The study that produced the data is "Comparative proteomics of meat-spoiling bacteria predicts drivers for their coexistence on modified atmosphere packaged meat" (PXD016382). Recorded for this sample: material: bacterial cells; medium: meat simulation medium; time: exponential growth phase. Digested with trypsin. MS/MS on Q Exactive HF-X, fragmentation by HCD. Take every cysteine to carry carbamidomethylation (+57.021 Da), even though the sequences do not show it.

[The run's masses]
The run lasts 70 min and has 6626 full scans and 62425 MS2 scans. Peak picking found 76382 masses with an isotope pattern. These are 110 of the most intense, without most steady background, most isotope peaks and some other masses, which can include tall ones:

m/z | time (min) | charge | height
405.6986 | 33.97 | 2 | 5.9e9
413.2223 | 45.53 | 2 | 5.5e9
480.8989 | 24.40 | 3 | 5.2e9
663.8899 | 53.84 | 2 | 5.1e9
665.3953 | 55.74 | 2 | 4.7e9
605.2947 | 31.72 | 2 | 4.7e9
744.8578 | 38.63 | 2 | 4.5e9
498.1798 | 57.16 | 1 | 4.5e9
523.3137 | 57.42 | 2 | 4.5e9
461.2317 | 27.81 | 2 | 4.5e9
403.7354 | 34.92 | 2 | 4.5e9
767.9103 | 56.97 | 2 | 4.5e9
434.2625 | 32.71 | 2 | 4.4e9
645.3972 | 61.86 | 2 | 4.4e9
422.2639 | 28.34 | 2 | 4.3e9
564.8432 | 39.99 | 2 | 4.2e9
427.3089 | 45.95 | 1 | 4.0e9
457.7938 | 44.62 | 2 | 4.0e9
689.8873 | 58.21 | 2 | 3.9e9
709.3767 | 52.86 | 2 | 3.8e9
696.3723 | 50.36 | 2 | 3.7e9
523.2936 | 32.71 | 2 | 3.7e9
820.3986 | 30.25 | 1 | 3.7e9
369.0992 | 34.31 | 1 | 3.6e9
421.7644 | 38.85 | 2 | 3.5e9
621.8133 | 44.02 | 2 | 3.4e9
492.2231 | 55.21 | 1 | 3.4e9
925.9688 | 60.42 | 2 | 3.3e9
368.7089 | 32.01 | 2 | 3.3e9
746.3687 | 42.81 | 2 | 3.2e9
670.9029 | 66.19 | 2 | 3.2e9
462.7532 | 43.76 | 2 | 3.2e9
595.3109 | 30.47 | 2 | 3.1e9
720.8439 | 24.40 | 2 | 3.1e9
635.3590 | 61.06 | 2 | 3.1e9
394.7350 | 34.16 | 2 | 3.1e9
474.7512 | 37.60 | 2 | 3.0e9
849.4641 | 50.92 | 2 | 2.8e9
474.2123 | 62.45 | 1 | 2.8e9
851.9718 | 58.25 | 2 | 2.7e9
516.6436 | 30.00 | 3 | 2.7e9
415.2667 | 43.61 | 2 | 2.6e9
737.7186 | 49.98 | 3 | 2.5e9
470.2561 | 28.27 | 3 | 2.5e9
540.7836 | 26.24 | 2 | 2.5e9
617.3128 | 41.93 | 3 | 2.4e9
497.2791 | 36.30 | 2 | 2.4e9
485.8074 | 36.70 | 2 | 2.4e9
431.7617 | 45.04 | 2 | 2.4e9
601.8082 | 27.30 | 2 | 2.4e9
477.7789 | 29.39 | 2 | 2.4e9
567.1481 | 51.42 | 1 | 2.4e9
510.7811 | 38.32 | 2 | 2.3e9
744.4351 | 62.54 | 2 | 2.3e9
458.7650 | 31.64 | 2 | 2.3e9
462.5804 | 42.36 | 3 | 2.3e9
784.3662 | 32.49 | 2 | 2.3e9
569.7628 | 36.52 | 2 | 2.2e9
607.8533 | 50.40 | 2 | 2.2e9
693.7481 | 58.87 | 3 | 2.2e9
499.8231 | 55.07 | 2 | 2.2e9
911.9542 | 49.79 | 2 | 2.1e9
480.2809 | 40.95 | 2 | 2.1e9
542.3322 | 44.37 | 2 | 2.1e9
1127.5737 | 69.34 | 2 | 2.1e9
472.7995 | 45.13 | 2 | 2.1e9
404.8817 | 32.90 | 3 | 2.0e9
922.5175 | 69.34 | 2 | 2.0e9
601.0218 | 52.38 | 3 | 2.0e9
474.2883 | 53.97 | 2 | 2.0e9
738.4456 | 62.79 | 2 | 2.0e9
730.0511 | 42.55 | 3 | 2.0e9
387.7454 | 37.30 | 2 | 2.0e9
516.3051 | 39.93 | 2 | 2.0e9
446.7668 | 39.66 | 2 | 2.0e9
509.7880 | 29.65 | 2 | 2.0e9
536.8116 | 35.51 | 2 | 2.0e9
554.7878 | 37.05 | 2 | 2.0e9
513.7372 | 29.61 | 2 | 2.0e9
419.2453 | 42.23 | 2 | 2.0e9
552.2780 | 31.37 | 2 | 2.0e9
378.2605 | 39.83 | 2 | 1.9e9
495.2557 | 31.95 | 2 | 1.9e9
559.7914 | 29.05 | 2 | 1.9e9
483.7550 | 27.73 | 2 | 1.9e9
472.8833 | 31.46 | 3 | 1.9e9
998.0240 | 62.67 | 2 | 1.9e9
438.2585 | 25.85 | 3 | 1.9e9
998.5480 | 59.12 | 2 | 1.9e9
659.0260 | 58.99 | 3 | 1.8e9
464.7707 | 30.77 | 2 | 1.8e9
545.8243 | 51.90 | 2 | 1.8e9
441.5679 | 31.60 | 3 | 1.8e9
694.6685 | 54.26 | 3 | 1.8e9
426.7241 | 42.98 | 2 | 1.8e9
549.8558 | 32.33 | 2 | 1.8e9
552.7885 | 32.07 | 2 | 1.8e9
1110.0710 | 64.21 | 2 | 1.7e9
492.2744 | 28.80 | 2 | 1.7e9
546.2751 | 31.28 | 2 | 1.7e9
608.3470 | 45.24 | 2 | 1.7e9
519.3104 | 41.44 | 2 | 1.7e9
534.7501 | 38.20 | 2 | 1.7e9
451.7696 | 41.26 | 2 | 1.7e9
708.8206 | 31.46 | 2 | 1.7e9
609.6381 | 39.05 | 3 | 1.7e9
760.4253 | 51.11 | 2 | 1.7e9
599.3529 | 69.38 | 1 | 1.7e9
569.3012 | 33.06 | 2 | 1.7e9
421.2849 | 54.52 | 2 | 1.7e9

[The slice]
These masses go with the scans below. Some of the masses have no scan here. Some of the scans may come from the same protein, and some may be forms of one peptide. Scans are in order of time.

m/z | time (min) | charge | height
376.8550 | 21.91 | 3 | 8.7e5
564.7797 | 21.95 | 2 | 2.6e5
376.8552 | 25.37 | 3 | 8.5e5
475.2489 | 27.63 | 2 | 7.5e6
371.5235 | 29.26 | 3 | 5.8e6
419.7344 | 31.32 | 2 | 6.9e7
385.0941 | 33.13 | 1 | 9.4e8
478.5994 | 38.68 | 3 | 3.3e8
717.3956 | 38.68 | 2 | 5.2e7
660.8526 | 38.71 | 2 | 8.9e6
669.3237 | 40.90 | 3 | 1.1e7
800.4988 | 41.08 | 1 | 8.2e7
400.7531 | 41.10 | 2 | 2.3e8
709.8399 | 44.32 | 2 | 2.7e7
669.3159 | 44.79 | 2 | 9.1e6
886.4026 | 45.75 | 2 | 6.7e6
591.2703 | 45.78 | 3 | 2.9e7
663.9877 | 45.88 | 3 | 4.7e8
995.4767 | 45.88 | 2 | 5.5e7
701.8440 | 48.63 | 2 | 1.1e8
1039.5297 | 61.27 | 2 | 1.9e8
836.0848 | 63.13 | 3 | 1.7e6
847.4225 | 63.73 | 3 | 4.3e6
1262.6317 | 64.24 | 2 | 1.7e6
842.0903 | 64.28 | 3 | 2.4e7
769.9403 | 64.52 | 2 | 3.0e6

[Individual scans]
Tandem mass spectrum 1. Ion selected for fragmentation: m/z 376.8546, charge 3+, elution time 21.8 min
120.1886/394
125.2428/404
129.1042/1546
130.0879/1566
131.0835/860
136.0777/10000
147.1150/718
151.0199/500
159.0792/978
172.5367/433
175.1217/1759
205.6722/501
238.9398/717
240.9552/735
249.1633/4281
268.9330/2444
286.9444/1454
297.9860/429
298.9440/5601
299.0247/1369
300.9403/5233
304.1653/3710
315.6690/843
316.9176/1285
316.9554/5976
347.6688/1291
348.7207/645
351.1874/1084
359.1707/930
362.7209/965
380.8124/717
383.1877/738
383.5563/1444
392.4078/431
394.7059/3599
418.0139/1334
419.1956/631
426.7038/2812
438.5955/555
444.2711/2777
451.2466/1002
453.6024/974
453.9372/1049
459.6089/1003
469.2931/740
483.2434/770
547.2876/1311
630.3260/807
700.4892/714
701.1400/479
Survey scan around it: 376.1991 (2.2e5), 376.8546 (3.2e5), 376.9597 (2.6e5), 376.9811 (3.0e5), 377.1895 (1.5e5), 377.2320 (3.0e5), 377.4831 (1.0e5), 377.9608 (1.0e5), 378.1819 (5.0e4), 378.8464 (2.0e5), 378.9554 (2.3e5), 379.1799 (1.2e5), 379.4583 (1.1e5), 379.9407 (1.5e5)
Peptide: YISAM(ox)KDER
Assignment confidence: very high
Next best: none in contention
Source protein: 6-phosphogluconate dehydrogenase, decarboxylating (gndA, A0AAW9K7Q2)
Annotation: 136.0777 (imm Y), 249.1633 (a2), 304.1653 (y2), 394.7059 (y7-CH4SO 2+), 426.7038 (y7 2+), 175.1217 (y1), 547.2876 (y4), 347.6688 (y5 2+), 351.1874 (y6-CH4SO 2+), 451.2466 (y8-CH4SO 2+), 315.6690 (y5-CH4SO 2+), 630.3260 (y5-CH4SO), 483.2434 (y8 2+), 383.1877 (y6 2+), 419.1956 (y3)

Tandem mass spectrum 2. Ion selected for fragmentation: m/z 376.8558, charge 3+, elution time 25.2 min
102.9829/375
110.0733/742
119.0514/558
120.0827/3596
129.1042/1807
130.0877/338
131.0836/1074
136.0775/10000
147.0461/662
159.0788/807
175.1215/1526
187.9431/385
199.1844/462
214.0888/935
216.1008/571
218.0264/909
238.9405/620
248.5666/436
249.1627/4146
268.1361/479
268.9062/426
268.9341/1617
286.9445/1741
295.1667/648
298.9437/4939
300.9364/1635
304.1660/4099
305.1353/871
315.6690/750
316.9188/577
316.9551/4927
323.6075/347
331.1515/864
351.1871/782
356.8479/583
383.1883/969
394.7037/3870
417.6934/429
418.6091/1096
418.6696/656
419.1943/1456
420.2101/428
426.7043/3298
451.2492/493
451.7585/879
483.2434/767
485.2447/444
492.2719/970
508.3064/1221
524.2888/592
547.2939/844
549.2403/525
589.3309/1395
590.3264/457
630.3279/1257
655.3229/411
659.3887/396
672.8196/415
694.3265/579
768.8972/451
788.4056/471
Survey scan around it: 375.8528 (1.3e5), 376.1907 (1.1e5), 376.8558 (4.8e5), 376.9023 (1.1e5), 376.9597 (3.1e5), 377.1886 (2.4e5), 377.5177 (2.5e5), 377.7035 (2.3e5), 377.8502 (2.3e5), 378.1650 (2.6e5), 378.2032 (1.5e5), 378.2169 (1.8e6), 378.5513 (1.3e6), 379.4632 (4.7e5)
The same precursor as scan 1, but 3 min later. The peaks in common include that scan's y1, y2, y3, y4, y6 2+, y7 2+ and y8 2+.
Peptide: YISAM(ox)KDER
Assignment confidence: very high
Next best: none in contention
Source protein: 6-phosphogluconate dehydrogenase, decarboxylating (gndA, A0AAW9K7Q2)
Annotation: 136.0775 (imm Y), 249.1627 (a2), 304.1660 (y2), 394.7037 (y7-CH4SO 2+), 426.7043 (y7 2+), 175.1215 (y1), 419.1943 (y3), 630.3279 (y5-CH4SO), 383.1883 (y6 2+), 547.2939 (y4), 351.1871 (y6-CH4SO 2+), 483.2434 (y8 2+), 694.3265 (y5), 451.2492 (y8-CH4SO 2+), 788.4056 (y7-CH4SO), 417.6934 (y7-H2O 2+)

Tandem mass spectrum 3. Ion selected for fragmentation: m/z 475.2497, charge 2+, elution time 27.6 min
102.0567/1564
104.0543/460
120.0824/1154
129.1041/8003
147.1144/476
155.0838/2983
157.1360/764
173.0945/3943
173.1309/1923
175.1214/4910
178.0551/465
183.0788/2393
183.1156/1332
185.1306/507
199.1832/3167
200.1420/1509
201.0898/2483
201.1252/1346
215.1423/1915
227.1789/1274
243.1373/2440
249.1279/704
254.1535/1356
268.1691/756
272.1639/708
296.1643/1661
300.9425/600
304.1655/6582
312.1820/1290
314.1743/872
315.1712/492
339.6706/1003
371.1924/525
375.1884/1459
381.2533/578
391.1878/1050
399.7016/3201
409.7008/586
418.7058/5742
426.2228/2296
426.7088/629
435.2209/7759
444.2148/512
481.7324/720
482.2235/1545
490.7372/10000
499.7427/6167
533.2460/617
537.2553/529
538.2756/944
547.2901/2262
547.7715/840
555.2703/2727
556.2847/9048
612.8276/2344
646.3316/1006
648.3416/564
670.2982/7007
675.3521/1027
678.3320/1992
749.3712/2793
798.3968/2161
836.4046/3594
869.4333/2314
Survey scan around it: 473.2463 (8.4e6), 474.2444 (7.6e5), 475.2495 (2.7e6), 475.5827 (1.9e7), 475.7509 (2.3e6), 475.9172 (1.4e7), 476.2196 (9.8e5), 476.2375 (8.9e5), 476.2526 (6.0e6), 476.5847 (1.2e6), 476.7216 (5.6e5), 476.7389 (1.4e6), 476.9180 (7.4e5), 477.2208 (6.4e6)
Against scan 1, this peptide measures about 179.06 Da lighter. The peaks in common include scan 1's y1, y2 and y4.
Peptide: ISAMKDER
Assignment confidence: very high
Next best: none in contention
Source protein: 6-phosphogluconate dehydrogenase, decarboxylating (gndA, A0AAW9K7Q2)
Annotation: 304.1655 (y2), 418.7058 (y7 2+), 175.1214 (y1), 836.4046 (y7), 749.3712 (y6), 547.2901 (y4), 678.3320 (y5), 173.1309 (a2), 102.0567 (imm E), 375.1884 (y6 2+), 254.1535 (b3-H2O), 201.1252 (b2), 183.1156 (b2-H2O), 646.3316 (b6), 339.6706 (y5 2+), 272.1639 (b3), 409.7008 (y7-H2O 2+), 104.0543 (imm M)

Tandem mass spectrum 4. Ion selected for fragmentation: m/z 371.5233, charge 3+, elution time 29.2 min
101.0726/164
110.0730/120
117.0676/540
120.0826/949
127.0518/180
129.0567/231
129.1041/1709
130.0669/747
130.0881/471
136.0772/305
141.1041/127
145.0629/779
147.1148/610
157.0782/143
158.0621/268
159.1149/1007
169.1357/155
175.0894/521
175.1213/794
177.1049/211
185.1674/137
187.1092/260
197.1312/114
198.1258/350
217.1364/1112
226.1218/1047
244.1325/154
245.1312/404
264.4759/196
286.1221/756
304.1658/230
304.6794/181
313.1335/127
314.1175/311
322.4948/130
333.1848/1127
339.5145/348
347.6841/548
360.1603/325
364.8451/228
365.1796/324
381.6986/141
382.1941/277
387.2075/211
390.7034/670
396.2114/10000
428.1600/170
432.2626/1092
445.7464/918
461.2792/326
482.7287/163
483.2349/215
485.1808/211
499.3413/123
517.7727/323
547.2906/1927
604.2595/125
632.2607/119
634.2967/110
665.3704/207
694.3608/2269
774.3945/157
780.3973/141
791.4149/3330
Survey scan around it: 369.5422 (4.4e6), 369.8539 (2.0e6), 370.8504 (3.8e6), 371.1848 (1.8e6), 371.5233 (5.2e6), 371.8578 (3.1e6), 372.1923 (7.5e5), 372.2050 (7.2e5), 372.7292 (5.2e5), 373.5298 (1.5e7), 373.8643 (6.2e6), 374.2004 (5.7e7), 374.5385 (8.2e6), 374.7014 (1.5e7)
Relative to scan 1, the neutral mass is about 15.99 Da lighter. The peaks in common include scan 1's y1, y2 and y4.
Peptide: YISAMKDER
Assignment confidence: high
Next best: none in contention
Source protein: 6-phosphogluconate dehydrogenase, decarboxylating (gndA, A0AAW9K7Q2)
Annotation: 547.2906 (y4), 175.1213 (y1), 347.6841 (b6 2+), 136.0772 (imm Y), 304.1658 (y2)

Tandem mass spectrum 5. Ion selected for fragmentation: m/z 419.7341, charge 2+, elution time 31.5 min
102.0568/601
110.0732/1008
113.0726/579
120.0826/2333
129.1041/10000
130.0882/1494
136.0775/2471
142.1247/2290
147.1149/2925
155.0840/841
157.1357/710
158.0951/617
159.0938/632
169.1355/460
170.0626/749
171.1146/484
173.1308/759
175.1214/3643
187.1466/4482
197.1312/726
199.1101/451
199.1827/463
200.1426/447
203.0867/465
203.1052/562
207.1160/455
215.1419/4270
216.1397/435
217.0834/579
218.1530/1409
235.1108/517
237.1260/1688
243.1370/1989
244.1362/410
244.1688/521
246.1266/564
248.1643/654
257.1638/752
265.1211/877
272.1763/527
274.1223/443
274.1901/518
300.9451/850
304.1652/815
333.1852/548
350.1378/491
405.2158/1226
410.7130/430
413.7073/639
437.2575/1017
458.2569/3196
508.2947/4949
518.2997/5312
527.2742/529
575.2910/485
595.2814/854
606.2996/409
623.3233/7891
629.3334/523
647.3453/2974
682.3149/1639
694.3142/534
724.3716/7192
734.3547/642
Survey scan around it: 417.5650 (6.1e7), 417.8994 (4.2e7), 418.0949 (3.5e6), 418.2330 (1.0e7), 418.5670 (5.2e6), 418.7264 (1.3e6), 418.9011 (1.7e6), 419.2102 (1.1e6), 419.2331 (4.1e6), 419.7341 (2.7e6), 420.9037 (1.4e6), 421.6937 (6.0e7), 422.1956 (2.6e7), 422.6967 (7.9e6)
Peptide: ITDAYVR at M+1
Assignment confidence: very high
Next best: none in contention
Source protein: 6-phosphogluconate dehydrogenase, decarboxylating (gndA, A0AAW9K7Q2)
Annotation: 623.3233 (y5), 724.3716 (y6), 508.2947 (y4), 187.1466 (a2), 215.1419 (b2), 175.1214 (y1), 136.0775 (imm Y), 437.2575 (y3), 257.1638 (y2-NH3), 197.1312 (b2-H2O), 158.0951 (y1-NH3), 274.1901 (y2), 350.1378 (int DAY), 606.2996 (y5-NH3)

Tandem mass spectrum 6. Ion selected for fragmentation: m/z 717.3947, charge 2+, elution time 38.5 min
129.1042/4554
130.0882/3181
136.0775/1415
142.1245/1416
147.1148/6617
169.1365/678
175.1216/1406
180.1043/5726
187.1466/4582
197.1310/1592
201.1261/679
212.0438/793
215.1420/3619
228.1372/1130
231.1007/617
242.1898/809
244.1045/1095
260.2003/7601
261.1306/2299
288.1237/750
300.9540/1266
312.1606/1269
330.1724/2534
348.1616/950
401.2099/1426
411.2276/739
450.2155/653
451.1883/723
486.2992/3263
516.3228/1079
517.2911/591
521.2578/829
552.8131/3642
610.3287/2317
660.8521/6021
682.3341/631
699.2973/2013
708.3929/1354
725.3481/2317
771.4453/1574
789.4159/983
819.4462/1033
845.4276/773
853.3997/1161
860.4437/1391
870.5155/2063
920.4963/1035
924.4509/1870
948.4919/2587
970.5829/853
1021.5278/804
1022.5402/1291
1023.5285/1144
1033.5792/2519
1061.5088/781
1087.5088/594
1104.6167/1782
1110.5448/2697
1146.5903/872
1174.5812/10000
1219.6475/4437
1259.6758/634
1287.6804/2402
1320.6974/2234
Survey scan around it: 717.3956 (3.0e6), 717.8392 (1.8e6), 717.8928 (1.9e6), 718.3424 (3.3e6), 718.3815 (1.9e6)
Peptide: ITDAYVREPELK
Assignment confidence: very high
Next best: none in contention
Source protein: 6-phosphogluconate dehydrogenase, decarboxylating (gndA, A0AAW9K7Q2)
Annotation: 1174.5812 (b10), 260.2003 (y2), 147.1148 (y1), 660.8521 (y11 2+), 187.1466 (a2), 129.1042 (y1-H2O), 1219.6475 (y10), 552.8131 (y9 2+), 215.1420 (b2), 486.2992 (y4), 130.0882 (y1-NH3), 948.4919 (b8), 330.1724 (b3), 1033.5792 (y8), 1287.6804 (b11), 610.3287 (y10 2+), 1320.6974 (y11), 870.5155 (y7), 1104.6167 (y9), 197.1310 (b2-H2O), 771.4453 (y6), 401.2099 (b4), 136.0775 (imm Y), 708.3929 (p-H2O 2+), 312.1606 (b3-H2O), 920.4963 (a8), 819.4462 (b7), 1146.5903 (a10), 242.1898 (y2-H2O), 288.1237 (int TDA), 451.1883 (int TDAY), 1259.6758 (a11), 517.2911 (y8 2+)
Probable second peptide in the scan: IM(ox)SYAQGFAQM(ox)R, 2+, precursor 717.84. Ions: 175.1216 (y1), 261.1306 (b2), 348.1616 (b3), 450.2155 (y3), 521.2578 (y4), 725.3481 (y6), 924.4509 (y8), 1087.5088 (y9)

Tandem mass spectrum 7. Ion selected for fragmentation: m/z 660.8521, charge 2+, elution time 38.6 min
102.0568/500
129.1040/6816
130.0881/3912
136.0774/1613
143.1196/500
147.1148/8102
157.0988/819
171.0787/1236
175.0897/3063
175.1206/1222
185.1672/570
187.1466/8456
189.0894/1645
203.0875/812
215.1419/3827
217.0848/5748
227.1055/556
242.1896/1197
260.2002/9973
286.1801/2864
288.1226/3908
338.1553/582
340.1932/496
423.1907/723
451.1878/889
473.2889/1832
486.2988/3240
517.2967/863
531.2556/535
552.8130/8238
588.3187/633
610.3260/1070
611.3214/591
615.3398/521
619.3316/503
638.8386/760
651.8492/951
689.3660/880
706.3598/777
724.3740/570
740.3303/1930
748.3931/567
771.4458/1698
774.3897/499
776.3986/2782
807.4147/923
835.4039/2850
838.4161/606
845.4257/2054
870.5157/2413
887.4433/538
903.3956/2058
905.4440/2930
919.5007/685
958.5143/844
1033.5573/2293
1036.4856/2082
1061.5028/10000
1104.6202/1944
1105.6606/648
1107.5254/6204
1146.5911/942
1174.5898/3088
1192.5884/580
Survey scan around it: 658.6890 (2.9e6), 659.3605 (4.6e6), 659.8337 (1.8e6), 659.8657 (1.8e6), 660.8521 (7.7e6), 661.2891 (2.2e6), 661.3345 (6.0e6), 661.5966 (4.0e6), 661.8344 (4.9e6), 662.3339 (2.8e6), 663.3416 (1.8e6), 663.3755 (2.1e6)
Relative to scan 6, the neutral mass is about 113.09 Da lighter. The two peak together, so the shorter may have broken off the longer in the ion source. Recurring here: that scan's y2, y4, y6, y7, y8 2+, y9, y9 2+ and y10 2+. Shifted by that mass: scan 6's b3 to 217.0848 (b2 here), b4 to 288.1226 (b3 here), b7 to 706.3598 (b6 here), b8 to 835.4039 (b7 here), b10 to 1061.5028 (b9 here).
Peptide: TDAYVREPELK
Assignment confidence: very high
Next best: none in contention
Source protein: 6-phosphogluconate dehydrogenase, decarboxylating (gndA, A0AAW9K7Q2)
Annotation: 1061.5028 (b9), 260.2002 (y2), 552.8130 (y9 2+), 147.1148 (y1), 129.1040 (y1-H2O), 217.0848 (b2), 130.0881 (y1-NH3), 288.1226 (b3), 486.2988 (y4), 1174.5898 (b10), 835.4039 (b7), 870.5157 (y7), 1104.6202 (y9), 771.4458 (y6), 189.0894 (a2), 136.0774 (imm Y), 242.1896 (y2-H2O), 610.3260 (y10 2+), 651.8492 (p-H2O 2+), 1146.5911 (a10), 807.4147 (a7), 451.1878 (b4), 517.2967 (y8 2+), 706.3598 (b6), 423.1907 (a4), 227.1055 (int EP), 531.2556 (b9 2+), 615.3398 (y5), 102.0568 (imm E), 340.1932 (int PEL)

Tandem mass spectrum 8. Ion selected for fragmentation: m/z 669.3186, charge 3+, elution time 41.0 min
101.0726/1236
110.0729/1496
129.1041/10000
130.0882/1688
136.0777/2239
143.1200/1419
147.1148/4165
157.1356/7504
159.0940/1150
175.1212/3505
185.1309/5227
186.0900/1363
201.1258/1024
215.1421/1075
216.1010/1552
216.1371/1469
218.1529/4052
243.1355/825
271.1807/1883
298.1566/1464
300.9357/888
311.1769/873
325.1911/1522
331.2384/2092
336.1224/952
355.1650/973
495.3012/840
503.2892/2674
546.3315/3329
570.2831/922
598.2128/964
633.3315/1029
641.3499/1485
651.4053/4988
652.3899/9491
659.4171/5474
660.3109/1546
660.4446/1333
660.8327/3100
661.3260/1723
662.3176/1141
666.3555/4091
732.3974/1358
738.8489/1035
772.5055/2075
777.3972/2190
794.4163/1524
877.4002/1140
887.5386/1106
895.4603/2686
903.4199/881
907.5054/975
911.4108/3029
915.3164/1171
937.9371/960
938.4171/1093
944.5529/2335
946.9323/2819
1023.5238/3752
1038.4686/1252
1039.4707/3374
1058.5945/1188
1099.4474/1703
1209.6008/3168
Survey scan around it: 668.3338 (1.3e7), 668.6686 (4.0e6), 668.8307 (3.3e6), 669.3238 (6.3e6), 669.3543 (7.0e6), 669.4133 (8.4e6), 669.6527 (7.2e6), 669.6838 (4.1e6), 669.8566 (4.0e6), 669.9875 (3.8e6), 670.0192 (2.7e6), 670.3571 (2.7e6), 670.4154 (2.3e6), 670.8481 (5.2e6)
Peptide: IASEEHDW(ox)DLQYGDIAK
Assignment confidence: moderate
Next best: none in contention
Source protein: 6-phosphogluconate dehydrogenase, decarboxylating (gndA, A0AAW9K7Q2), if the peptide is right
Annotation: 129.1041 (y1-H2O), 157.1356 (a2), 185.1309 (b2), 147.1148 (y1), 666.3555 (y6), 218.1529 (y2), 911.4108 (y15 2+), 946.9323 (y16 2+), 503.2892 (y5), 136.0777 (imm Y), 331.2384 (y3), 1099.4474 (b9), 130.0882 (y1-NH3), 794.4163 (y7), 110.0729 (imm H), 101.0726 (imm Q), 159.0940 (imm W), 938.4171 (y16-NH3 2+), 738.8489 (y12 2+), 201.1258 (y2-NH3), 907.5054 (y8), 336.1224 (int YGD)

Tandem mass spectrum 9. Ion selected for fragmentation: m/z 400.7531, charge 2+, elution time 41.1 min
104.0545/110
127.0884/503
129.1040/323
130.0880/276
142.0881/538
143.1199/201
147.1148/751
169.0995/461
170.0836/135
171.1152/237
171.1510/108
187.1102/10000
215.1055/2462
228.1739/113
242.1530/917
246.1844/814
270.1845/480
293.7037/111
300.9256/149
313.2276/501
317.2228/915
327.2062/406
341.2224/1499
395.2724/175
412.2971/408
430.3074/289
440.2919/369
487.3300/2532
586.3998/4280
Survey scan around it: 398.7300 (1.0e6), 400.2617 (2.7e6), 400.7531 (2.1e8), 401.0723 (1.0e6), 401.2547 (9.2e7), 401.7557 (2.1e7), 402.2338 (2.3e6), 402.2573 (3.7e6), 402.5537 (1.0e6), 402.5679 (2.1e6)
Peptide: DVVGIAVK
Assignment confidence: very high
Next best: none in contention
Source protein: 6-phosphogluconate dehydrogenase, decarboxylating (gndA, A0AAW9K7Q2)
Annotation: 187.1102 (a2), 586.3998 (y6), 487.3300 (y5), 215.1055 (b2), 341.2224 (int VGIA), 242.1530 (int GIA), 317.2228 (y3), 246.1844 (y2), 147.1148 (y1), 270.1845 (int VGI), 412.2971 (y4-H2O), 129.1040 (y1-H2O), 430.3074 (y4), 130.0880 (y1-NH3), 171.1152 (int GI), 143.1199 (int GI-CO), 228.1739 (y2-H2O), 293.7037 (y6 2+)

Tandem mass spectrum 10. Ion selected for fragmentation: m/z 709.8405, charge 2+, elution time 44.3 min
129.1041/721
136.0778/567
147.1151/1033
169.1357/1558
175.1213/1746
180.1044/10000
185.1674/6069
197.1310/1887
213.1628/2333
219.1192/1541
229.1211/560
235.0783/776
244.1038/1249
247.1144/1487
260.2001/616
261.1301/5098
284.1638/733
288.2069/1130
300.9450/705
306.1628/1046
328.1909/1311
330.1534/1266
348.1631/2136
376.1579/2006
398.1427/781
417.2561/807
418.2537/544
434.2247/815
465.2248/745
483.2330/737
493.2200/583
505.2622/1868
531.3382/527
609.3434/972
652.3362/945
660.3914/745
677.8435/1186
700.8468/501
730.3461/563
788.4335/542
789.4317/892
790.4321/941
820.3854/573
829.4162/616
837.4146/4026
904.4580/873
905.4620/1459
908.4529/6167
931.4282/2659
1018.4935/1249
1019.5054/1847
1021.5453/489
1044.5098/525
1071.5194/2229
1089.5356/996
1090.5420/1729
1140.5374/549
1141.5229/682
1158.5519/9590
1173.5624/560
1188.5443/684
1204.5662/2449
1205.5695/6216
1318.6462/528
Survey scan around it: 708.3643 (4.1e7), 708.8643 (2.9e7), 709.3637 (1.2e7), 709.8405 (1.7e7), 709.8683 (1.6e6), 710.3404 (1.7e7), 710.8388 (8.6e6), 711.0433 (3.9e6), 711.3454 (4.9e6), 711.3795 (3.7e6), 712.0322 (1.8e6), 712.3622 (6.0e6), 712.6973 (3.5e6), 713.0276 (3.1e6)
Peptide: IM(ox)SYAQGFAQMR
Assignment confidence: low
Next best: LM(ox)SYAQGFAQMR, low
Source protein: 6-phosphogluconate dehydrogenase, decarboxylating (gndA, A0AAW9K7Q2)
Annotation, taking the likeliest candidate: 1158.5519 (y10), 908.4529 (y8), 261.1301 (b2), 837.4146 (y7), 1071.5194 (y9), 348.1631 (b3), 197.1310 (b2-CH4SO), 505.2622 (y4), 175.1213 (y1), 330.1534 (b3-H2O), 677.8435 (p-CH4SO 2+), 306.1628 (y2), 652.3362 (y5), 434.2247 (y3), 398.1427 (int M(ox)SY), 284.1638 (b3-CH4SO), 1141.5229 (y10-NH3), 493.2200 (b4-H2O), 820.3854 (y7-NH3), 136.0778 (imm Y), 1140.5374 (y10-H2O)
Probable second peptide in the scan: M(ox)VEIPDEEWQK, 2+, precursor 710.33. Ions: 147.1151 (y1), 247.1144 (b2), 376.1579 (b3), 931.4282 (y7), 1044.5098 (y8), 1173.5624 (y9)

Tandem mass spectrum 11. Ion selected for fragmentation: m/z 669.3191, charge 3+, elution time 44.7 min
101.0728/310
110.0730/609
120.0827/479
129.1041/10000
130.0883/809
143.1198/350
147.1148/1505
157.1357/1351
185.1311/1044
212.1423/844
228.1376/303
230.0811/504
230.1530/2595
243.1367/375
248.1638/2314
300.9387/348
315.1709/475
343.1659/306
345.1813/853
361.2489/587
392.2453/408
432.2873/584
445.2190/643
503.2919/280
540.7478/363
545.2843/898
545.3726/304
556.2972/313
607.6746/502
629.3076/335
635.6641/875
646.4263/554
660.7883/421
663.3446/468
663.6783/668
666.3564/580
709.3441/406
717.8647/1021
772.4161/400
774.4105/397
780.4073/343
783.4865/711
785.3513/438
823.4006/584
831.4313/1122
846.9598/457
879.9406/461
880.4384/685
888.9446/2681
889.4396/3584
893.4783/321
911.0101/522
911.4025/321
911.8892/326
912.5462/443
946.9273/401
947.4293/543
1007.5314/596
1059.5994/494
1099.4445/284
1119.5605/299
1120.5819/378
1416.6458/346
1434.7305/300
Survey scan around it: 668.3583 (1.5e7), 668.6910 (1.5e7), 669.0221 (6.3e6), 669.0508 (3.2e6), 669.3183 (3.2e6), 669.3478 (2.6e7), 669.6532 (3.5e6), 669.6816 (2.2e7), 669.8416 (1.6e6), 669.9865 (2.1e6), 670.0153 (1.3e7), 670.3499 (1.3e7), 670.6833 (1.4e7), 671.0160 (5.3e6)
Peptide: IASEEHDW(ox)DLQYGDIAK
Assignment confidence: low
Next best: none in contention
Source protein: 6-phosphogluconate dehydrogenase, decarboxylating (gndA, A0AAW9K7Q2), if the peptide is right
Annotation: 129.1041 (y1-H2O), 147.1148 (y1), 157.1357 (a2), 185.1311 (b2), 130.0883 (y1-NH3), 110.0730 (imm H), 666.3564 (y6), 947.4293 (y16 2+ isotope), 946.9273 (y16 2+), 911.4025 (y15 2+), 101.0728 (imm Q), 1099.4445 (b9), 503.2919 (y5)

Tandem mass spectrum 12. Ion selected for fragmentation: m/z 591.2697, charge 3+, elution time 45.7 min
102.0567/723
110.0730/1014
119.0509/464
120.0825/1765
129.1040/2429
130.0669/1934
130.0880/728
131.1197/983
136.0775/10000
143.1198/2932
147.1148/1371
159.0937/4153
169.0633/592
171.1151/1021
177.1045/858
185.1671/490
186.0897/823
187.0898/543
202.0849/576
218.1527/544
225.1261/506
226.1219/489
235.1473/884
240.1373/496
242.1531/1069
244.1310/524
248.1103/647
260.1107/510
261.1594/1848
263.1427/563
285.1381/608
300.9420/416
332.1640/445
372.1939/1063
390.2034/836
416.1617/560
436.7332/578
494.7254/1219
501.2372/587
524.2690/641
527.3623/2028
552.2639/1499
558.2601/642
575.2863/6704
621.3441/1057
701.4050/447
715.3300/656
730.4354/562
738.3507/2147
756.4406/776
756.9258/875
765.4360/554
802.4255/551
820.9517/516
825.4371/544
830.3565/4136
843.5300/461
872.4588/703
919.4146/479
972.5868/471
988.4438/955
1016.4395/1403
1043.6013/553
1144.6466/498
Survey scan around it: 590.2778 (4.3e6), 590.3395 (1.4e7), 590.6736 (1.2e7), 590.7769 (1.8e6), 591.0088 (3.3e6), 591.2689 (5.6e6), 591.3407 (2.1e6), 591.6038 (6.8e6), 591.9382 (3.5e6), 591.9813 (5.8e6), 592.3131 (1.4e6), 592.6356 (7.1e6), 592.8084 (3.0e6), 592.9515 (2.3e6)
Peptide: EGVFHYDWYGQENK
Assignment confidence: high
Next best: none in contention
Source protein: 6-phosphogluconate dehydrogenase, decarboxylating (gndA, A0AAW9K7Q2)
Annotation: 136.0775 (imm Y), 575.2863 (y5), 159.0937 (imm W), 830.3565 (b7-H2O), 129.1040 (y1-H2O), 738.3507 (y6), 261.1594 (y2), 120.0825 (imm F), 552.2639 (b5-H2O), 1016.4395 (b8-H2O), 147.1148 (y1), 372.1939 (y3-H2O), 110.0730 (imm H), 390.2034 (y3), 186.0897 (int GQ), 130.0880 (y1-NH3), 102.0567 (a1), 715.3300 (b6-H2O), 558.2601 (y5-NH3), 285.1381 (int FH), 169.0633 (b2-H2O), 501.2372 (y4-NH3), 416.1617 (int HYD), 187.0898 (y3-NH3 2+), 244.1310 (y2-NH3)

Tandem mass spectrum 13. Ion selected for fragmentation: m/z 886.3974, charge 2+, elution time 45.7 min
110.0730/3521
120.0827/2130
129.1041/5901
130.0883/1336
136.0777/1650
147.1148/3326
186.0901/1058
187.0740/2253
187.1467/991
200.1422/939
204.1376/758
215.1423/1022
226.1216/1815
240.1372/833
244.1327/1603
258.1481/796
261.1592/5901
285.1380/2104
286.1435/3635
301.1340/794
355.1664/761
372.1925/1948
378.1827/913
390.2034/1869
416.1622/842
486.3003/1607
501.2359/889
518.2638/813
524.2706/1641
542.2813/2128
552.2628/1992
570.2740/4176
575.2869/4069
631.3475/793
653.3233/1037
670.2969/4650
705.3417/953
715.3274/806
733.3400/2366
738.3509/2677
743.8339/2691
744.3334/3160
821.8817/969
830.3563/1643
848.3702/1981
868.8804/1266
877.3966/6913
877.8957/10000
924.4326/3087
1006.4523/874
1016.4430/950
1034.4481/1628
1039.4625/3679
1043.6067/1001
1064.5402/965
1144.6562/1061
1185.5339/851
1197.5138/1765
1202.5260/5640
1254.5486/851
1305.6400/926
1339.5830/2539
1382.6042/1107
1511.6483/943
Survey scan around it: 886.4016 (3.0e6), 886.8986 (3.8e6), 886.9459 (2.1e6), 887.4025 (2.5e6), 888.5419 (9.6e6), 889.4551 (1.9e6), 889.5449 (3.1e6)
The same neutral mass as scan 12, in a different charge state and at about the same time. Recurring here: scan 12's y1, y2, y3, y5 and y6.
Peptide: EGVFHYDWYGQENK
Assignment confidence: very high
Next best: none in contention
Source protein: 6-phosphogluconate dehydrogenase, decarboxylating (gndA, A0AAW9K7Q2)
Annotation: 877.8957 (p-NH3 2+), 877.3966 (p-H2O 2+), 129.1041 (y1-H2O), 261.1592 (y2), 1202.5260 (y9), 670.2969 (y10 2+), 570.2740 (b5), 575.2869 (y5), 1039.4625 (y8), 286.1435 (b3), 110.0730 (imm H), 147.1148 (y1), 744.3334 (y11 2+ isotope), 924.4326 (y7), 743.8339 (y11 2+), 738.3509 (y6), 1339.5830 (y10), 733.3400 (b6), 187.0740 (b2), 120.0827 (imm F), 542.2813 (a5), 285.1380 (int FH), 552.2628 (b5-H2O), 848.3702 (b7), 372.1925 (y3-H2O), 390.2034 (y3), 1197.5138 (b9), 136.0777 (imm Y), 830.3563 (b7-H2O), 1034.4481 (b8), 244.1327 (y2-NH3), 130.0883 (y1-NH3), 1382.6042 (b11), 186.0901 (int GQ), 821.8817 (y13 2+), 705.3417 (a6), 1016.4430 (b8-H2O), 1511.6483 (b12), 501.2359 (y4-NH3), 1006.4523 (a8), 1254.5486 (b10), 416.1622 (int HYD), 518.2638 (y4), 715.3274 (b6-H2O), 258.1481 (a3), 301.1340 (int HY)

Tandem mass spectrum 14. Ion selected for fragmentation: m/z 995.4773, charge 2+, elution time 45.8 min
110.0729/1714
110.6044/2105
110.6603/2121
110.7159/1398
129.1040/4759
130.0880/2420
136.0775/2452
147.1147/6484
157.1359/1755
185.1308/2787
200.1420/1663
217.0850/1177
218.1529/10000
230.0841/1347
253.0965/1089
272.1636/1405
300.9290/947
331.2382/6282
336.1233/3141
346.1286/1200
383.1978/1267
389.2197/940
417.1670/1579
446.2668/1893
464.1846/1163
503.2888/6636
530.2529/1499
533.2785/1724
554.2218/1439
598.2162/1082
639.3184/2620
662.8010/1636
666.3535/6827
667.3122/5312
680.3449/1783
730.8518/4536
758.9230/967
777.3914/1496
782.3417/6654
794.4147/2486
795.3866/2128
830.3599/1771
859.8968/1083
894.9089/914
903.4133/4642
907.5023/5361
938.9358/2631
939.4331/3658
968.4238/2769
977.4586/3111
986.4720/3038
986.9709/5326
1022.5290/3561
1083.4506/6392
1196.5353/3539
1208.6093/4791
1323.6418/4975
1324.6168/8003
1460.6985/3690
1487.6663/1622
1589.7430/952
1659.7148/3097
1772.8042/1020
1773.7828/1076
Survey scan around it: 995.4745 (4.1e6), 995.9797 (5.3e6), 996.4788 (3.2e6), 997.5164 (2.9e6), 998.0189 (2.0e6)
Peptide: IASEEHDWDLQYGDIAK
Assignment confidence: very high
Next best: none in contention
Source protein: 6-phosphogluconate dehydrogenase, decarboxylating (gndA, A0AAW9K7Q2)
Annotation: 218.1529 (y2), 666.3535 (y6), 782.3417 (b7), 503.2888 (y5), 147.1147 (y1), 1083.4506 (b9), 331.2382 (y3), 907.5023 (y8), 986.9709 (p-NH3 2+), 667.3122 (b6), 1323.6418 (y11), 1208.6093 (y10), 129.1040 (y1-H2O), 903.4133 (y15 2+), 730.8518 (y12 2+), 1460.6985 (y12), 939.4331 (y16 2+ isotope), 1022.5290 (y9), 1196.5353 (b10), 336.1233 (int YGD), 1659.7148 (b14), 986.4720 (p-H2O 2+), 185.1308 (b2), 968.4238 (b8), 938.9358 (y16 2+), 639.3184 (a6), 794.4147 (y7), 136.0775 (imm Y), 130.0880 (y1-NH3), 446.2668 (y4), 830.3599 (b14 2+), 157.1359 (a2), 110.0729 (imm H), 200.1420 (y2-H2O), 662.8010 (b11 2+), 1487.6663 (b12), 417.1670 (int ASEE), 530.2529 (b5), 777.3914 (y7-NH3), 272.1636 (b3), 383.1978 (b4-H2O), 346.1286 (int SEE), 217.0850 (int SE), 464.1846 (int QYGD), 253.0965 (int HD), 859.8968 (y14 2+), 1772.8042 (b15), 1589.7430 (y13), 894.9089 (y15-NH3 2+)

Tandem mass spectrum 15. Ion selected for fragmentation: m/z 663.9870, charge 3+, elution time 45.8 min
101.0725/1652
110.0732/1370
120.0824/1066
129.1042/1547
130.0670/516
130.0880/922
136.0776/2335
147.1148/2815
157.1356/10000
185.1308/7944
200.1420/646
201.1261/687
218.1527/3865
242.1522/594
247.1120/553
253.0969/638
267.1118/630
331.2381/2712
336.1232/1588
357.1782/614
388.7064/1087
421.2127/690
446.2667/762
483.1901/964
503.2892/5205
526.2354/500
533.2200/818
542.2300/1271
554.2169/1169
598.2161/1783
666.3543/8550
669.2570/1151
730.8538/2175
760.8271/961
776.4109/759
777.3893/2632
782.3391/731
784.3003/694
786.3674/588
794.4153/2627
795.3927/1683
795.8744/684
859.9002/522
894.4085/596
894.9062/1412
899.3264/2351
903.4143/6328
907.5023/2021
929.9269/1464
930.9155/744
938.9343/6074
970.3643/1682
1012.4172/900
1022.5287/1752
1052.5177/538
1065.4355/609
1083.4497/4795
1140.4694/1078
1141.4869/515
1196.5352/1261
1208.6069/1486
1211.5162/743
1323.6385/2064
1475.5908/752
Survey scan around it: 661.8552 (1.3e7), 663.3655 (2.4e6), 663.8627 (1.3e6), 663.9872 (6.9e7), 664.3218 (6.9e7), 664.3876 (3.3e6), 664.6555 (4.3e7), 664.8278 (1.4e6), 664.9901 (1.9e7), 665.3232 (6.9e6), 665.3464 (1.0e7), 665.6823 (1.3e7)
The same neutral mass as scan 14, at another charge and at about the same time. The peaks in common include scan 14's y8, y9, y10, y11, y12 2+, y14 2+, y15 2+ and y16 2+.
Peptide: IASEEHDWDLQYGDIAK
Assignment confidence: very high
Next best: none in contention
Source protein: 6-phosphogluconate dehydrogenase, decarboxylating (gndA, A0AAW9K7Q2)
Annotation: 157.1356 (a2), 666.3543 (y6), 185.1308 (b2), 903.4143 (y15 2+), 938.9343 (y16 2+), 503.2892 (y5), 1083.4497 (b9), 218.1527 (y2), 147.1148 (y1), 331.2381 (y3), 777.3893 (y7-NH3), 794.4153 (y7), 136.0776 (imm Y), 730.8538 (y12 2+), 1323.6385 (y11), 907.5023 (y8), 1022.5287 (y9), 101.0725 (imm Q), 336.1232 (int YGD), 129.1042 (y1-H2O), 1208.6069 (y10), 929.9269 (y16-H2O 2+), 894.9062 (y15-NH3 2+), 110.0732 (imm H), 542.2300 (b9 2+), 1196.5352 (b10), 388.7064 (y7-H2O 2+), 483.1901 (int SEEH), 130.0880 (y1-NH3), 533.2200 (b9-H2O 2+), 446.2667 (y4), 776.4109 (y7-H2O), 782.3391 (b7), 201.1261 (y2-NH3), 200.1420 (y2-H2O), 253.0969 (int HD), 267.1118 (int EH), 1065.4355 (b9-H2O), 894.4085 (y15-H2O 2+), 242.1522 (int LQ), 786.3674 (y13-H2O 2+), 859.9002 (y14 2+)

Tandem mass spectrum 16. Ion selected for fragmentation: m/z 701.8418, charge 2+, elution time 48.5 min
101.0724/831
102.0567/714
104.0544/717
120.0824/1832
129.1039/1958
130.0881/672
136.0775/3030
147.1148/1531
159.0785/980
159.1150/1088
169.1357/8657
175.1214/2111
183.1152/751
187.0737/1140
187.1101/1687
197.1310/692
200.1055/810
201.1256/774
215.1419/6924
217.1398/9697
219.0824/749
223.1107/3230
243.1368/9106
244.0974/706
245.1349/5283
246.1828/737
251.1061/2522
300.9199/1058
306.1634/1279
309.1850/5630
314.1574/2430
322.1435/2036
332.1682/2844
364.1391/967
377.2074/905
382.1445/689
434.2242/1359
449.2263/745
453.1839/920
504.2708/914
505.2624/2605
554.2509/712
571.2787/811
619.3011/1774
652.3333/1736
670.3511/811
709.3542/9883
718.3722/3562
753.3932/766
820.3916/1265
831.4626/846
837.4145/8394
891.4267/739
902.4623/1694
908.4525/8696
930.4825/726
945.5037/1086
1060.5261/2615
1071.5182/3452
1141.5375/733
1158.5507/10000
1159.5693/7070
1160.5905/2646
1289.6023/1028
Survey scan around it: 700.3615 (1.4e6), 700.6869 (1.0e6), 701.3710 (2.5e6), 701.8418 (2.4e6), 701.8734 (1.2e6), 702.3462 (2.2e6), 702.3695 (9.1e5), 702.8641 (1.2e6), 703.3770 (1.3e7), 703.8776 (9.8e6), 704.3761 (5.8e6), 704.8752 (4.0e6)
Peptide: IMSYAQGFAQMR
Assignment confidence: low
Next best: LMSYAQGFAQMR, low
Source protein: 6-phosphogluconate dehydrogenase, decarboxylating (gndA, A0AAW9K7Q2)
Annotation, taking the likeliest candidate: 1158.5507 (y10), 709.3542 (y6), 217.1398 (a2), 908.4525 (y8), 837.4145 (y7), 245.1349 (b2), 1071.5182 (y9), 223.1107 (int SY-CO), 136.0775 (imm Y), 332.1682 (b3), 505.2624 (y4), 251.1061 (int SY), 314.1574 (b3-H2O), 175.1214 (y1), 322.1435 (int SYA), 120.0824 (imm F), 652.3333 (y5), 434.2242 (y3), 306.1634 (y2), 820.3916 (y7-NH3), 1289.6023 (y11), 453.1839 (int MSYA), 101.0724 (imm Q), 200.1055 (int AQ), 219.0824 (int MS), 891.4267 (y8-NH3), 104.0544 (imm M)

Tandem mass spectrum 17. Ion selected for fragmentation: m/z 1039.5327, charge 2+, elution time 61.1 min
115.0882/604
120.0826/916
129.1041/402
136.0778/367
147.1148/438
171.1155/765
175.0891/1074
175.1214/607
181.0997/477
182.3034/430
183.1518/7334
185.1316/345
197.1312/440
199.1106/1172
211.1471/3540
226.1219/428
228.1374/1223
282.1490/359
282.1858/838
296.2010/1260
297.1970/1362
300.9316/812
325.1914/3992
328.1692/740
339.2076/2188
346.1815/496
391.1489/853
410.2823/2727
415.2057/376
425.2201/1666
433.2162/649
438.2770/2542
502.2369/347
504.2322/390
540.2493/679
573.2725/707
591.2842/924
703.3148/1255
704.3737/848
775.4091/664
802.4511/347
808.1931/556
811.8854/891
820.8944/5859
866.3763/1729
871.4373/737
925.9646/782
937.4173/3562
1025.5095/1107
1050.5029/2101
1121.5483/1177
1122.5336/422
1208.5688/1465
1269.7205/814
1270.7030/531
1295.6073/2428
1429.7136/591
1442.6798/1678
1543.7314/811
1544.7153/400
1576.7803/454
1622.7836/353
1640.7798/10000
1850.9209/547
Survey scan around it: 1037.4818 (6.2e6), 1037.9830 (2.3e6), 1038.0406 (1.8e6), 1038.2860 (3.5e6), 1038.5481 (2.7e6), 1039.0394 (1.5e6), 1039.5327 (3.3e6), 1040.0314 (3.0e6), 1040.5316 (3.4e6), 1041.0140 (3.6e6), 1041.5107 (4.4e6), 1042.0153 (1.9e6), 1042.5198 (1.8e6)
Peptide: AGVPIPTFSSAIAYYDSYR
Assignment confidence: very high
Next best: none in contention
Source protein: 6-phosphogluconate dehydrogenase, decarboxylating (gndA, A0AAW9K7Q2)
Annotation: 1640.7798 (y14), 183.1518 (int PI-CO), 820.8944 (y14 2+), 325.1914 (b4), 937.4173 (y7), 211.1471 (int PI), 410.2823 (a5), 438.2770 (b5), 1295.6073 (y11), 1050.5029 (y8), 866.3763 (y6), 1442.6798 (y12), 425.2201 (y3), 1208.5688 (y10), 297.1970 (a4), 703.3148 (y5), 228.1374 (b3), 1121.5483 (y9), 199.1106 (int PT), 591.2842 (int PTFSSA), 120.0826 (imm F), 811.8854 (y14-H2O 2+), 1543.7314 (y13), 925.9646 (y16 2+), 171.1155 (int PT-CO), 328.1692 (int PTF-H2O), 540.2493 (y4), 433.2162 (int PTFS), 175.1214 (y1), 1850.9209 (y16), 346.1815 (int PTF), 181.0997 (int PT-H2O), 197.1312 (int VP), 136.0778 (imm Y), 1622.7836 (y14-H2O), 185.1316 (int AI)
Probable second peptide in the scan: GM(ox)WLFFEKPETEFFGAK, 2+, precursor 1040.51. Ions: 147.1148 (y1), 391.1489 (b3), 504.2322 (b4), 1025.5095 (y9), 1429.7136 (y12), 1576.7803 (y13)

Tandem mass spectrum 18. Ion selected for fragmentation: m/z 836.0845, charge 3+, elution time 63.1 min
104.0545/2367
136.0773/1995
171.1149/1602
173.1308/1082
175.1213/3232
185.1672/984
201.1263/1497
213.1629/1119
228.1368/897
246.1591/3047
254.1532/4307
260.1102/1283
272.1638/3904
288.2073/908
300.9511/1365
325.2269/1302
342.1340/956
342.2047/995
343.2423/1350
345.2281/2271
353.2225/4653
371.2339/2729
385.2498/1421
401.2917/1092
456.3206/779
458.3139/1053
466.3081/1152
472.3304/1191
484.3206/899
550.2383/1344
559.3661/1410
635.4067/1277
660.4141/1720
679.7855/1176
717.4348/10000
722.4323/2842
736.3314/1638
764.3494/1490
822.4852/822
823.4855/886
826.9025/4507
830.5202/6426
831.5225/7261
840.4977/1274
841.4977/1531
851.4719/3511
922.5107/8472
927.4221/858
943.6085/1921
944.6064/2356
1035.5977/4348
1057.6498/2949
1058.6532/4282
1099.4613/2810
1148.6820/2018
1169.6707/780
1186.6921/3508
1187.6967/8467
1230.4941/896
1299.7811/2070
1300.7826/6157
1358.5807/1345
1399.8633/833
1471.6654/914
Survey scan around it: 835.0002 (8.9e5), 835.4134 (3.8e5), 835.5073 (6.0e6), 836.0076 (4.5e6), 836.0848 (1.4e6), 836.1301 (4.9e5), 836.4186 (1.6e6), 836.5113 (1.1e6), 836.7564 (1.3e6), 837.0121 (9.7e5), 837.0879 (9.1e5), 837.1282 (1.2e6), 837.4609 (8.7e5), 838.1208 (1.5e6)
Peptide: MVHN(-nh3)GIEYGDMQLIAESYALLR
Assignment confidence: moderate
Next best: none in contention
Source protein: 6-phosphogluconate dehydrogenase, decarboxylating (gndA, A0AAW9K7Q2), if the peptide is right
Annotation: 922.5107 (y8), 1035.5977 (y9), 851.4719 (y7), 175.1213 (y1), 722.4323 (y6), 1099.4613 (b10), 104.0545 (imm M), 1148.6820 (y10), 136.0773 (imm Y), 736.3314 (b13 2+), 764.3494 (b7), 550.2383 (b10 2+), 472.3304 (y4), 679.7855 (b12 2+), 401.2917 (y3), 1471.6654 (b13), 288.2073 (y2), 927.4221 (b17-H2O 2+)

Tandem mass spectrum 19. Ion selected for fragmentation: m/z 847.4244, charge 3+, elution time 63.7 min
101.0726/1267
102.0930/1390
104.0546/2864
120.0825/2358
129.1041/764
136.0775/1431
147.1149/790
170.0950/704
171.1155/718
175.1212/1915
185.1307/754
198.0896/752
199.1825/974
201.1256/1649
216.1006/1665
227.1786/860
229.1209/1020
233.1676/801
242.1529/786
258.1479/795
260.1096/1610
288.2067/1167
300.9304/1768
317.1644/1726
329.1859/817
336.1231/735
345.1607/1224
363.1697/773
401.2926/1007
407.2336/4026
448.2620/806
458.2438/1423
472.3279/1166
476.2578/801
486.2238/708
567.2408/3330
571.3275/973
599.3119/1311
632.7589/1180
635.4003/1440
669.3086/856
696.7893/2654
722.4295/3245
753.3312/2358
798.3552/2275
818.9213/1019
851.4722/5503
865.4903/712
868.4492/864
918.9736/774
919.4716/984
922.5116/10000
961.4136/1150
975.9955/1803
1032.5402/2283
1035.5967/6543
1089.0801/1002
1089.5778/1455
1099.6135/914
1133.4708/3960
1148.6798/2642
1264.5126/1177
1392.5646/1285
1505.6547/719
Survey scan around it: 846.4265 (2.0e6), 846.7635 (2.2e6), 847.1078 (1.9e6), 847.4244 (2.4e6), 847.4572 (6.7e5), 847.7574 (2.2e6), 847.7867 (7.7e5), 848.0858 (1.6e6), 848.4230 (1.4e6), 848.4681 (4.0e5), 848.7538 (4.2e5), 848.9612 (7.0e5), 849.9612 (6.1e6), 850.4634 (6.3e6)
Peptide: M(ox)VHN(deam)GIEYGDMQLIAESYALLR
Assignment confidence: high
Next best: none in contention
Source protein: 6-phosphogluconate dehydrogenase, decarboxylating (gndA, A0AAW9K7Q2)
Annotation: 922.5116 (y8), 1035.5967 (y9), 851.4722 (y7), 1133.4708 (b10), 567.2408 (b10 2+), 722.4295 (y6), 104.0546 (imm M), 696.7893 (b12 2+), 1148.6798 (y10), 753.3312 (b13 2+), 798.3552 (b7), 175.1212 (y1), 260.1096 (int MQ), 635.4003 (y5), 136.0775 (imm Y), 1392.5646 (b12), 101.0726 (imm Q), 632.7589 (b11 2+), 1264.5126 (b11), 288.2067 (y2), 472.3279 (y4), 961.4136 (b8), 401.2926 (y3), 199.1825 (int LI-CO), 227.1786 (int LI), 669.3086 (b6), 242.1529 (int QL), 185.1307 (int IA), 336.1231 (int YGD), 1505.6547 (b13), 171.1155 (int GI)

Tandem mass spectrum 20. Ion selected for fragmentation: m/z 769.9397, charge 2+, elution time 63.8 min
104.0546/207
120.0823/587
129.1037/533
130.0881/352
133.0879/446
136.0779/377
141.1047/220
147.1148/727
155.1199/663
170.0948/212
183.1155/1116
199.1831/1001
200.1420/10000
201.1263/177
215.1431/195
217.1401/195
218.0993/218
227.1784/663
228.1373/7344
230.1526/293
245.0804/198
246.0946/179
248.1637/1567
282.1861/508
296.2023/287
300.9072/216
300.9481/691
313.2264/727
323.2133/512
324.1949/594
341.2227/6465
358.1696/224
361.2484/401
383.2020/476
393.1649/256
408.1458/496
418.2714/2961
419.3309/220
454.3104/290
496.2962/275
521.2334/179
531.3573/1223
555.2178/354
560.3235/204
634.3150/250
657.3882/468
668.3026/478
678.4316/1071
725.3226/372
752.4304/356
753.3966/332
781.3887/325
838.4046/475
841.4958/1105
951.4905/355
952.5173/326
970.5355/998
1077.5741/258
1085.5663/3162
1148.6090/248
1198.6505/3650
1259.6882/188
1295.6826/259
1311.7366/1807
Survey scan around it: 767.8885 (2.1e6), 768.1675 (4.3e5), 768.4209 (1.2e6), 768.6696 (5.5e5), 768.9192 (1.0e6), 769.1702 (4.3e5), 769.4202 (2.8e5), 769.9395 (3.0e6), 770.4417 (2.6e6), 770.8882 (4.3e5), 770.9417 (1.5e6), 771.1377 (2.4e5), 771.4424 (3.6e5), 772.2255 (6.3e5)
Peptide: NLLLDEYFIGITK
Assignment confidence: very high
Next best: none in contention
Source protein: 6-phosphogluconate dehydrogenase, decarboxylating (gndA, A0AAW9K7Q2)
Annotation: 200.1420 (a2), 228.1373 (b2), 341.2227 (b3), 1198.6505 (y10), 1085.5663 (y9), 418.2714 (y4), 1311.7366 (y11), 248.1637 (y2), 531.3573 (y5), 841.4958 (y7), 678.4316 (y6), 199.1831 (int LL-CO), 970.5355 (y8), 147.1148 (y1), 313.2264 (a3), 227.1784 (int LL), 324.1949 (b3-NH3), 120.0823 (imm F), 129.1037 (y1-H2O), 323.2133 (b3-H2O), 408.1458 (int DEY), 361.2484 (y3), 136.0779 (imm Y), 555.2178 (int DEYF), 130.0881 (y1-NH3), 952.5173 (y8-H2O), 230.1526 (y2-H2O), 454.3104 (b4), 245.0804 (int DE), 215.1431 (int IT), 521.2334 (int LDEY)

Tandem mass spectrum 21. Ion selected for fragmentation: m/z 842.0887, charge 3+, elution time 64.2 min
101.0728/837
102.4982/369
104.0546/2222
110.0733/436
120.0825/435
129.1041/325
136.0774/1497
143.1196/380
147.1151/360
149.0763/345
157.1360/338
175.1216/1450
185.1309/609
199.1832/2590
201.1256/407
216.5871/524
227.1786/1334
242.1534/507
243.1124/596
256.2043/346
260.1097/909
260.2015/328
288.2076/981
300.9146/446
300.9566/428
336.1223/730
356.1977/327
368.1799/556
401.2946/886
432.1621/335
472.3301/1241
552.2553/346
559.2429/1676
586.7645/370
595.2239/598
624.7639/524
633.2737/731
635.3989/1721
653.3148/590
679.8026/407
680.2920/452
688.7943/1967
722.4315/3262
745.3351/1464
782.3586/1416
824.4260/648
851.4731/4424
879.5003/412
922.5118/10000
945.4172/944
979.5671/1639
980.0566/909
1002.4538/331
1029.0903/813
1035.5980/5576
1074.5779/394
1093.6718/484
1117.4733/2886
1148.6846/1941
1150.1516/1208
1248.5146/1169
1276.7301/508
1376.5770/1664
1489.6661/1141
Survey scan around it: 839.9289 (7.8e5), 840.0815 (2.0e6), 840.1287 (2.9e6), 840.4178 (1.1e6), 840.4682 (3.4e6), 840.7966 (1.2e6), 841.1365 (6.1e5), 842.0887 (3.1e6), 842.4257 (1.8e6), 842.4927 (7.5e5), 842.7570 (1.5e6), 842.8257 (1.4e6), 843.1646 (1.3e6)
Against scan 19, this peptide measures about 16.01 Da lighter. Shared peaks include that scan's y3, y4, y5, y6, y7, y8, y9 and y10. Moved by the same mass, divided by the ion's charge: scan 19's b6 to 653.3148, b7 to 782.3586, b8 to 945.4172, b10 to 1117.4733, b10 2+ to 559.2429.
Peptide: MVHN(deam)GIEYGDMQLIAESYALLR
Assignment confidence: high
Next best: none in contention
Source protein: 6-phosphogluconate dehydrogenase, decarboxylating (gndA, A0AAW9K7Q2)
Annotation: 922.5118 (y8), 1035.5980 (y9), 851.4731 (y7), 722.4315 (y6), 1117.4733 (b10), 199.1832 (int LI-CO), 104.0546 (imm M), 688.7943 (b12 2+), 1148.6846 (y10), 635.3989 (y5), 559.2429 (b10 2+), 1376.5770 (b12), 136.0774 (imm Y), 745.3351 (b13 2+), 175.1216 (y1), 782.3586 (b7), 227.1786 (int LI), 472.3301 (y4), 1248.5146 (b11), 1489.6661 (b13), 288.2076 (y2), 945.4172 (b8), 260.1097 (int MQ), 401.2946 (y3), 101.0728 (imm Q), 336.1223 (int YGD), 185.1309 (int IA), 653.3148 (b6), 368.1799 (b3), 624.7639 (b11 2+), 1276.7301 (y11), 242.1534 (int QL), 110.0733 (imm H), 157.1360 (int IA-CO), 432.1621 (int GDMQ), 1002.4538 (b9)

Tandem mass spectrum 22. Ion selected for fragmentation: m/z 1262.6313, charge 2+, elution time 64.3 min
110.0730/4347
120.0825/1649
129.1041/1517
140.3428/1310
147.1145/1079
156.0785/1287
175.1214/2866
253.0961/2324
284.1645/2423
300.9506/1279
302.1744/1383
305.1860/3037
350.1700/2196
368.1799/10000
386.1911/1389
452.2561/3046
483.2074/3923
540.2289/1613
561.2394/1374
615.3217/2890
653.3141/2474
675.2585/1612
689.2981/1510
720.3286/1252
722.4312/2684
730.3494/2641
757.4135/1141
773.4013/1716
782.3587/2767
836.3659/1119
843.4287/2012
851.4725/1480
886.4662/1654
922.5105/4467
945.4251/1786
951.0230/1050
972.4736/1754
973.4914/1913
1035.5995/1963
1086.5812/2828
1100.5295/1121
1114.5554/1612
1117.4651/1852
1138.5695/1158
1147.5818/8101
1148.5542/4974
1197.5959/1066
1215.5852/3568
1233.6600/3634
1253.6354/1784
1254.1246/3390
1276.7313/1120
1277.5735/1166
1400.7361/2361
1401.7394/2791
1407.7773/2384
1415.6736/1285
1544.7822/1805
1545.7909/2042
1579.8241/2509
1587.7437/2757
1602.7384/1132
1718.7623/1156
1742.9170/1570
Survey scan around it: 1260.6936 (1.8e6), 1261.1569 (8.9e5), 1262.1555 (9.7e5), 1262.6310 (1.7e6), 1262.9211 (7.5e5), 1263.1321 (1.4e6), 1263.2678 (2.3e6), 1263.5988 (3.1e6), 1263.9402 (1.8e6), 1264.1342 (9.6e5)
Same neutral mass as scan 21, at another charge and at about the same time. Shared peaks include that scan's b8, b10, y1, y6, y7, y8, y9 and y11.
Peptide: MVHN(deam)GIEYGDMQLIAESYALLR
Assignment confidence: very high
Next best: none in contention
Source protein: 6-phosphogluconate dehydrogenase, decarboxylating (gndA, A0AAW9K7Q2)
Annotation: 368.1799 (b3), 1147.5818 (y20 2+), 922.5105 (y8), 110.0730 (imm H), 483.2074 (b4), 1254.1246 (p-NH3 2+), 175.1214 (y1), 782.3587 (b7), 722.4312 (y6), 1579.8241 (y14), 653.3141 (b6), 1407.7773 (y12), 253.0961 (int HN(deam)), 350.1700 (b3-H2O), 1035.5995 (y9), 1117.4651 (b10), 945.4251 (b8), 1253.6354 (p-H2O 2+), 540.2289 (b5), 1742.9170 (y15), 851.4725 (y7), 1138.5695 (y20-H2O 2+), 1602.7384 (b14), 1276.7313 (y11)

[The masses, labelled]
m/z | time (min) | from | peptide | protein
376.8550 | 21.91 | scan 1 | YISAM(ox)KDER | gndA
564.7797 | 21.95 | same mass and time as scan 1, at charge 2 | YISAM(ox)KDER | gndA
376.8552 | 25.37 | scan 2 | YISAM(ox)KDER | gndA
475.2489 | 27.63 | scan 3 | ISAMKDER | gndA
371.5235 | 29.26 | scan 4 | YISAMKDER | gndA
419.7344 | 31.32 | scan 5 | ITDAYVR at M+1 | gndA
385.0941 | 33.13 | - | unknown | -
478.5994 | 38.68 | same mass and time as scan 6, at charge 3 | ITDAYVREPELK | gndA
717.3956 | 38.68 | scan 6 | ITDAYVREPELK | gndA
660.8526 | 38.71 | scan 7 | TDAYVREPELK | gndA
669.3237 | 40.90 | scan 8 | IASEEHDW(ox)DLQYGDIAK (uncertain) | gndA, if the peptide is right
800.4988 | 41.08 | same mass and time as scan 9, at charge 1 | DVVGIAVK | gndA
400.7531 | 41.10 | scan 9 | DVVGIAVK | gndA
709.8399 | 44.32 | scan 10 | IM(ox)SYAQGFAQMR (I or L uncertain) | gndA
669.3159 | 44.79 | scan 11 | IASEEHDW(ox)DLQYGDIAK (only a guess) | gndA, if the peptide is right
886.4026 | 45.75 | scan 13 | EGVFHYDWYGQENK | gndA
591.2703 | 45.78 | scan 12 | EGVFHYDWYGQENK | gndA
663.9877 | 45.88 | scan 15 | IASEEHDWDLQYGDIAK | gndA
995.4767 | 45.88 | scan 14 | IASEEHDWDLQYGDIAK | gndA
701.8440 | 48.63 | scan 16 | IMSYAQGFAQMR (I or L uncertain) | gndA
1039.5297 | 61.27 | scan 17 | AGVPIPTFSSAIAYYDSYR | gndA
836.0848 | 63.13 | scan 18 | MVHN(-nh3)GIEYGDMQLIAESYALLR (uncertain) | gndA, if the peptide is right
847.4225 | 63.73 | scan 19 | M(ox)VHN(deam)GIEYGDMQLIAESYALLR | gndA
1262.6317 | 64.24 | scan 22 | MVHN(deam)GIEYGDMQLIAESYALLR | gndA
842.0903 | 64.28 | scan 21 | MVHN(deam)GIEYGDMQLIAESYALLR | gndA
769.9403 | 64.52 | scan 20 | NLLLDEYFIGITK | gndA

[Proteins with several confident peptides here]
- Scans 1, 2, 3, 4, 5, 6, 7, 9, 10, 12, 13, 14, 15, 16, 17, 19, 20, 21 and 22: 12 peptides of 6-phosphogluconate dehydrogenase, decarboxylating (gndA, A0AAW9K7Q2). These scans cover residues 185-206, 290-298, 333-361, 377-401, 409-435 and 462-475 of its 475 residues. Scans 8, 11 and 18 may belong here too.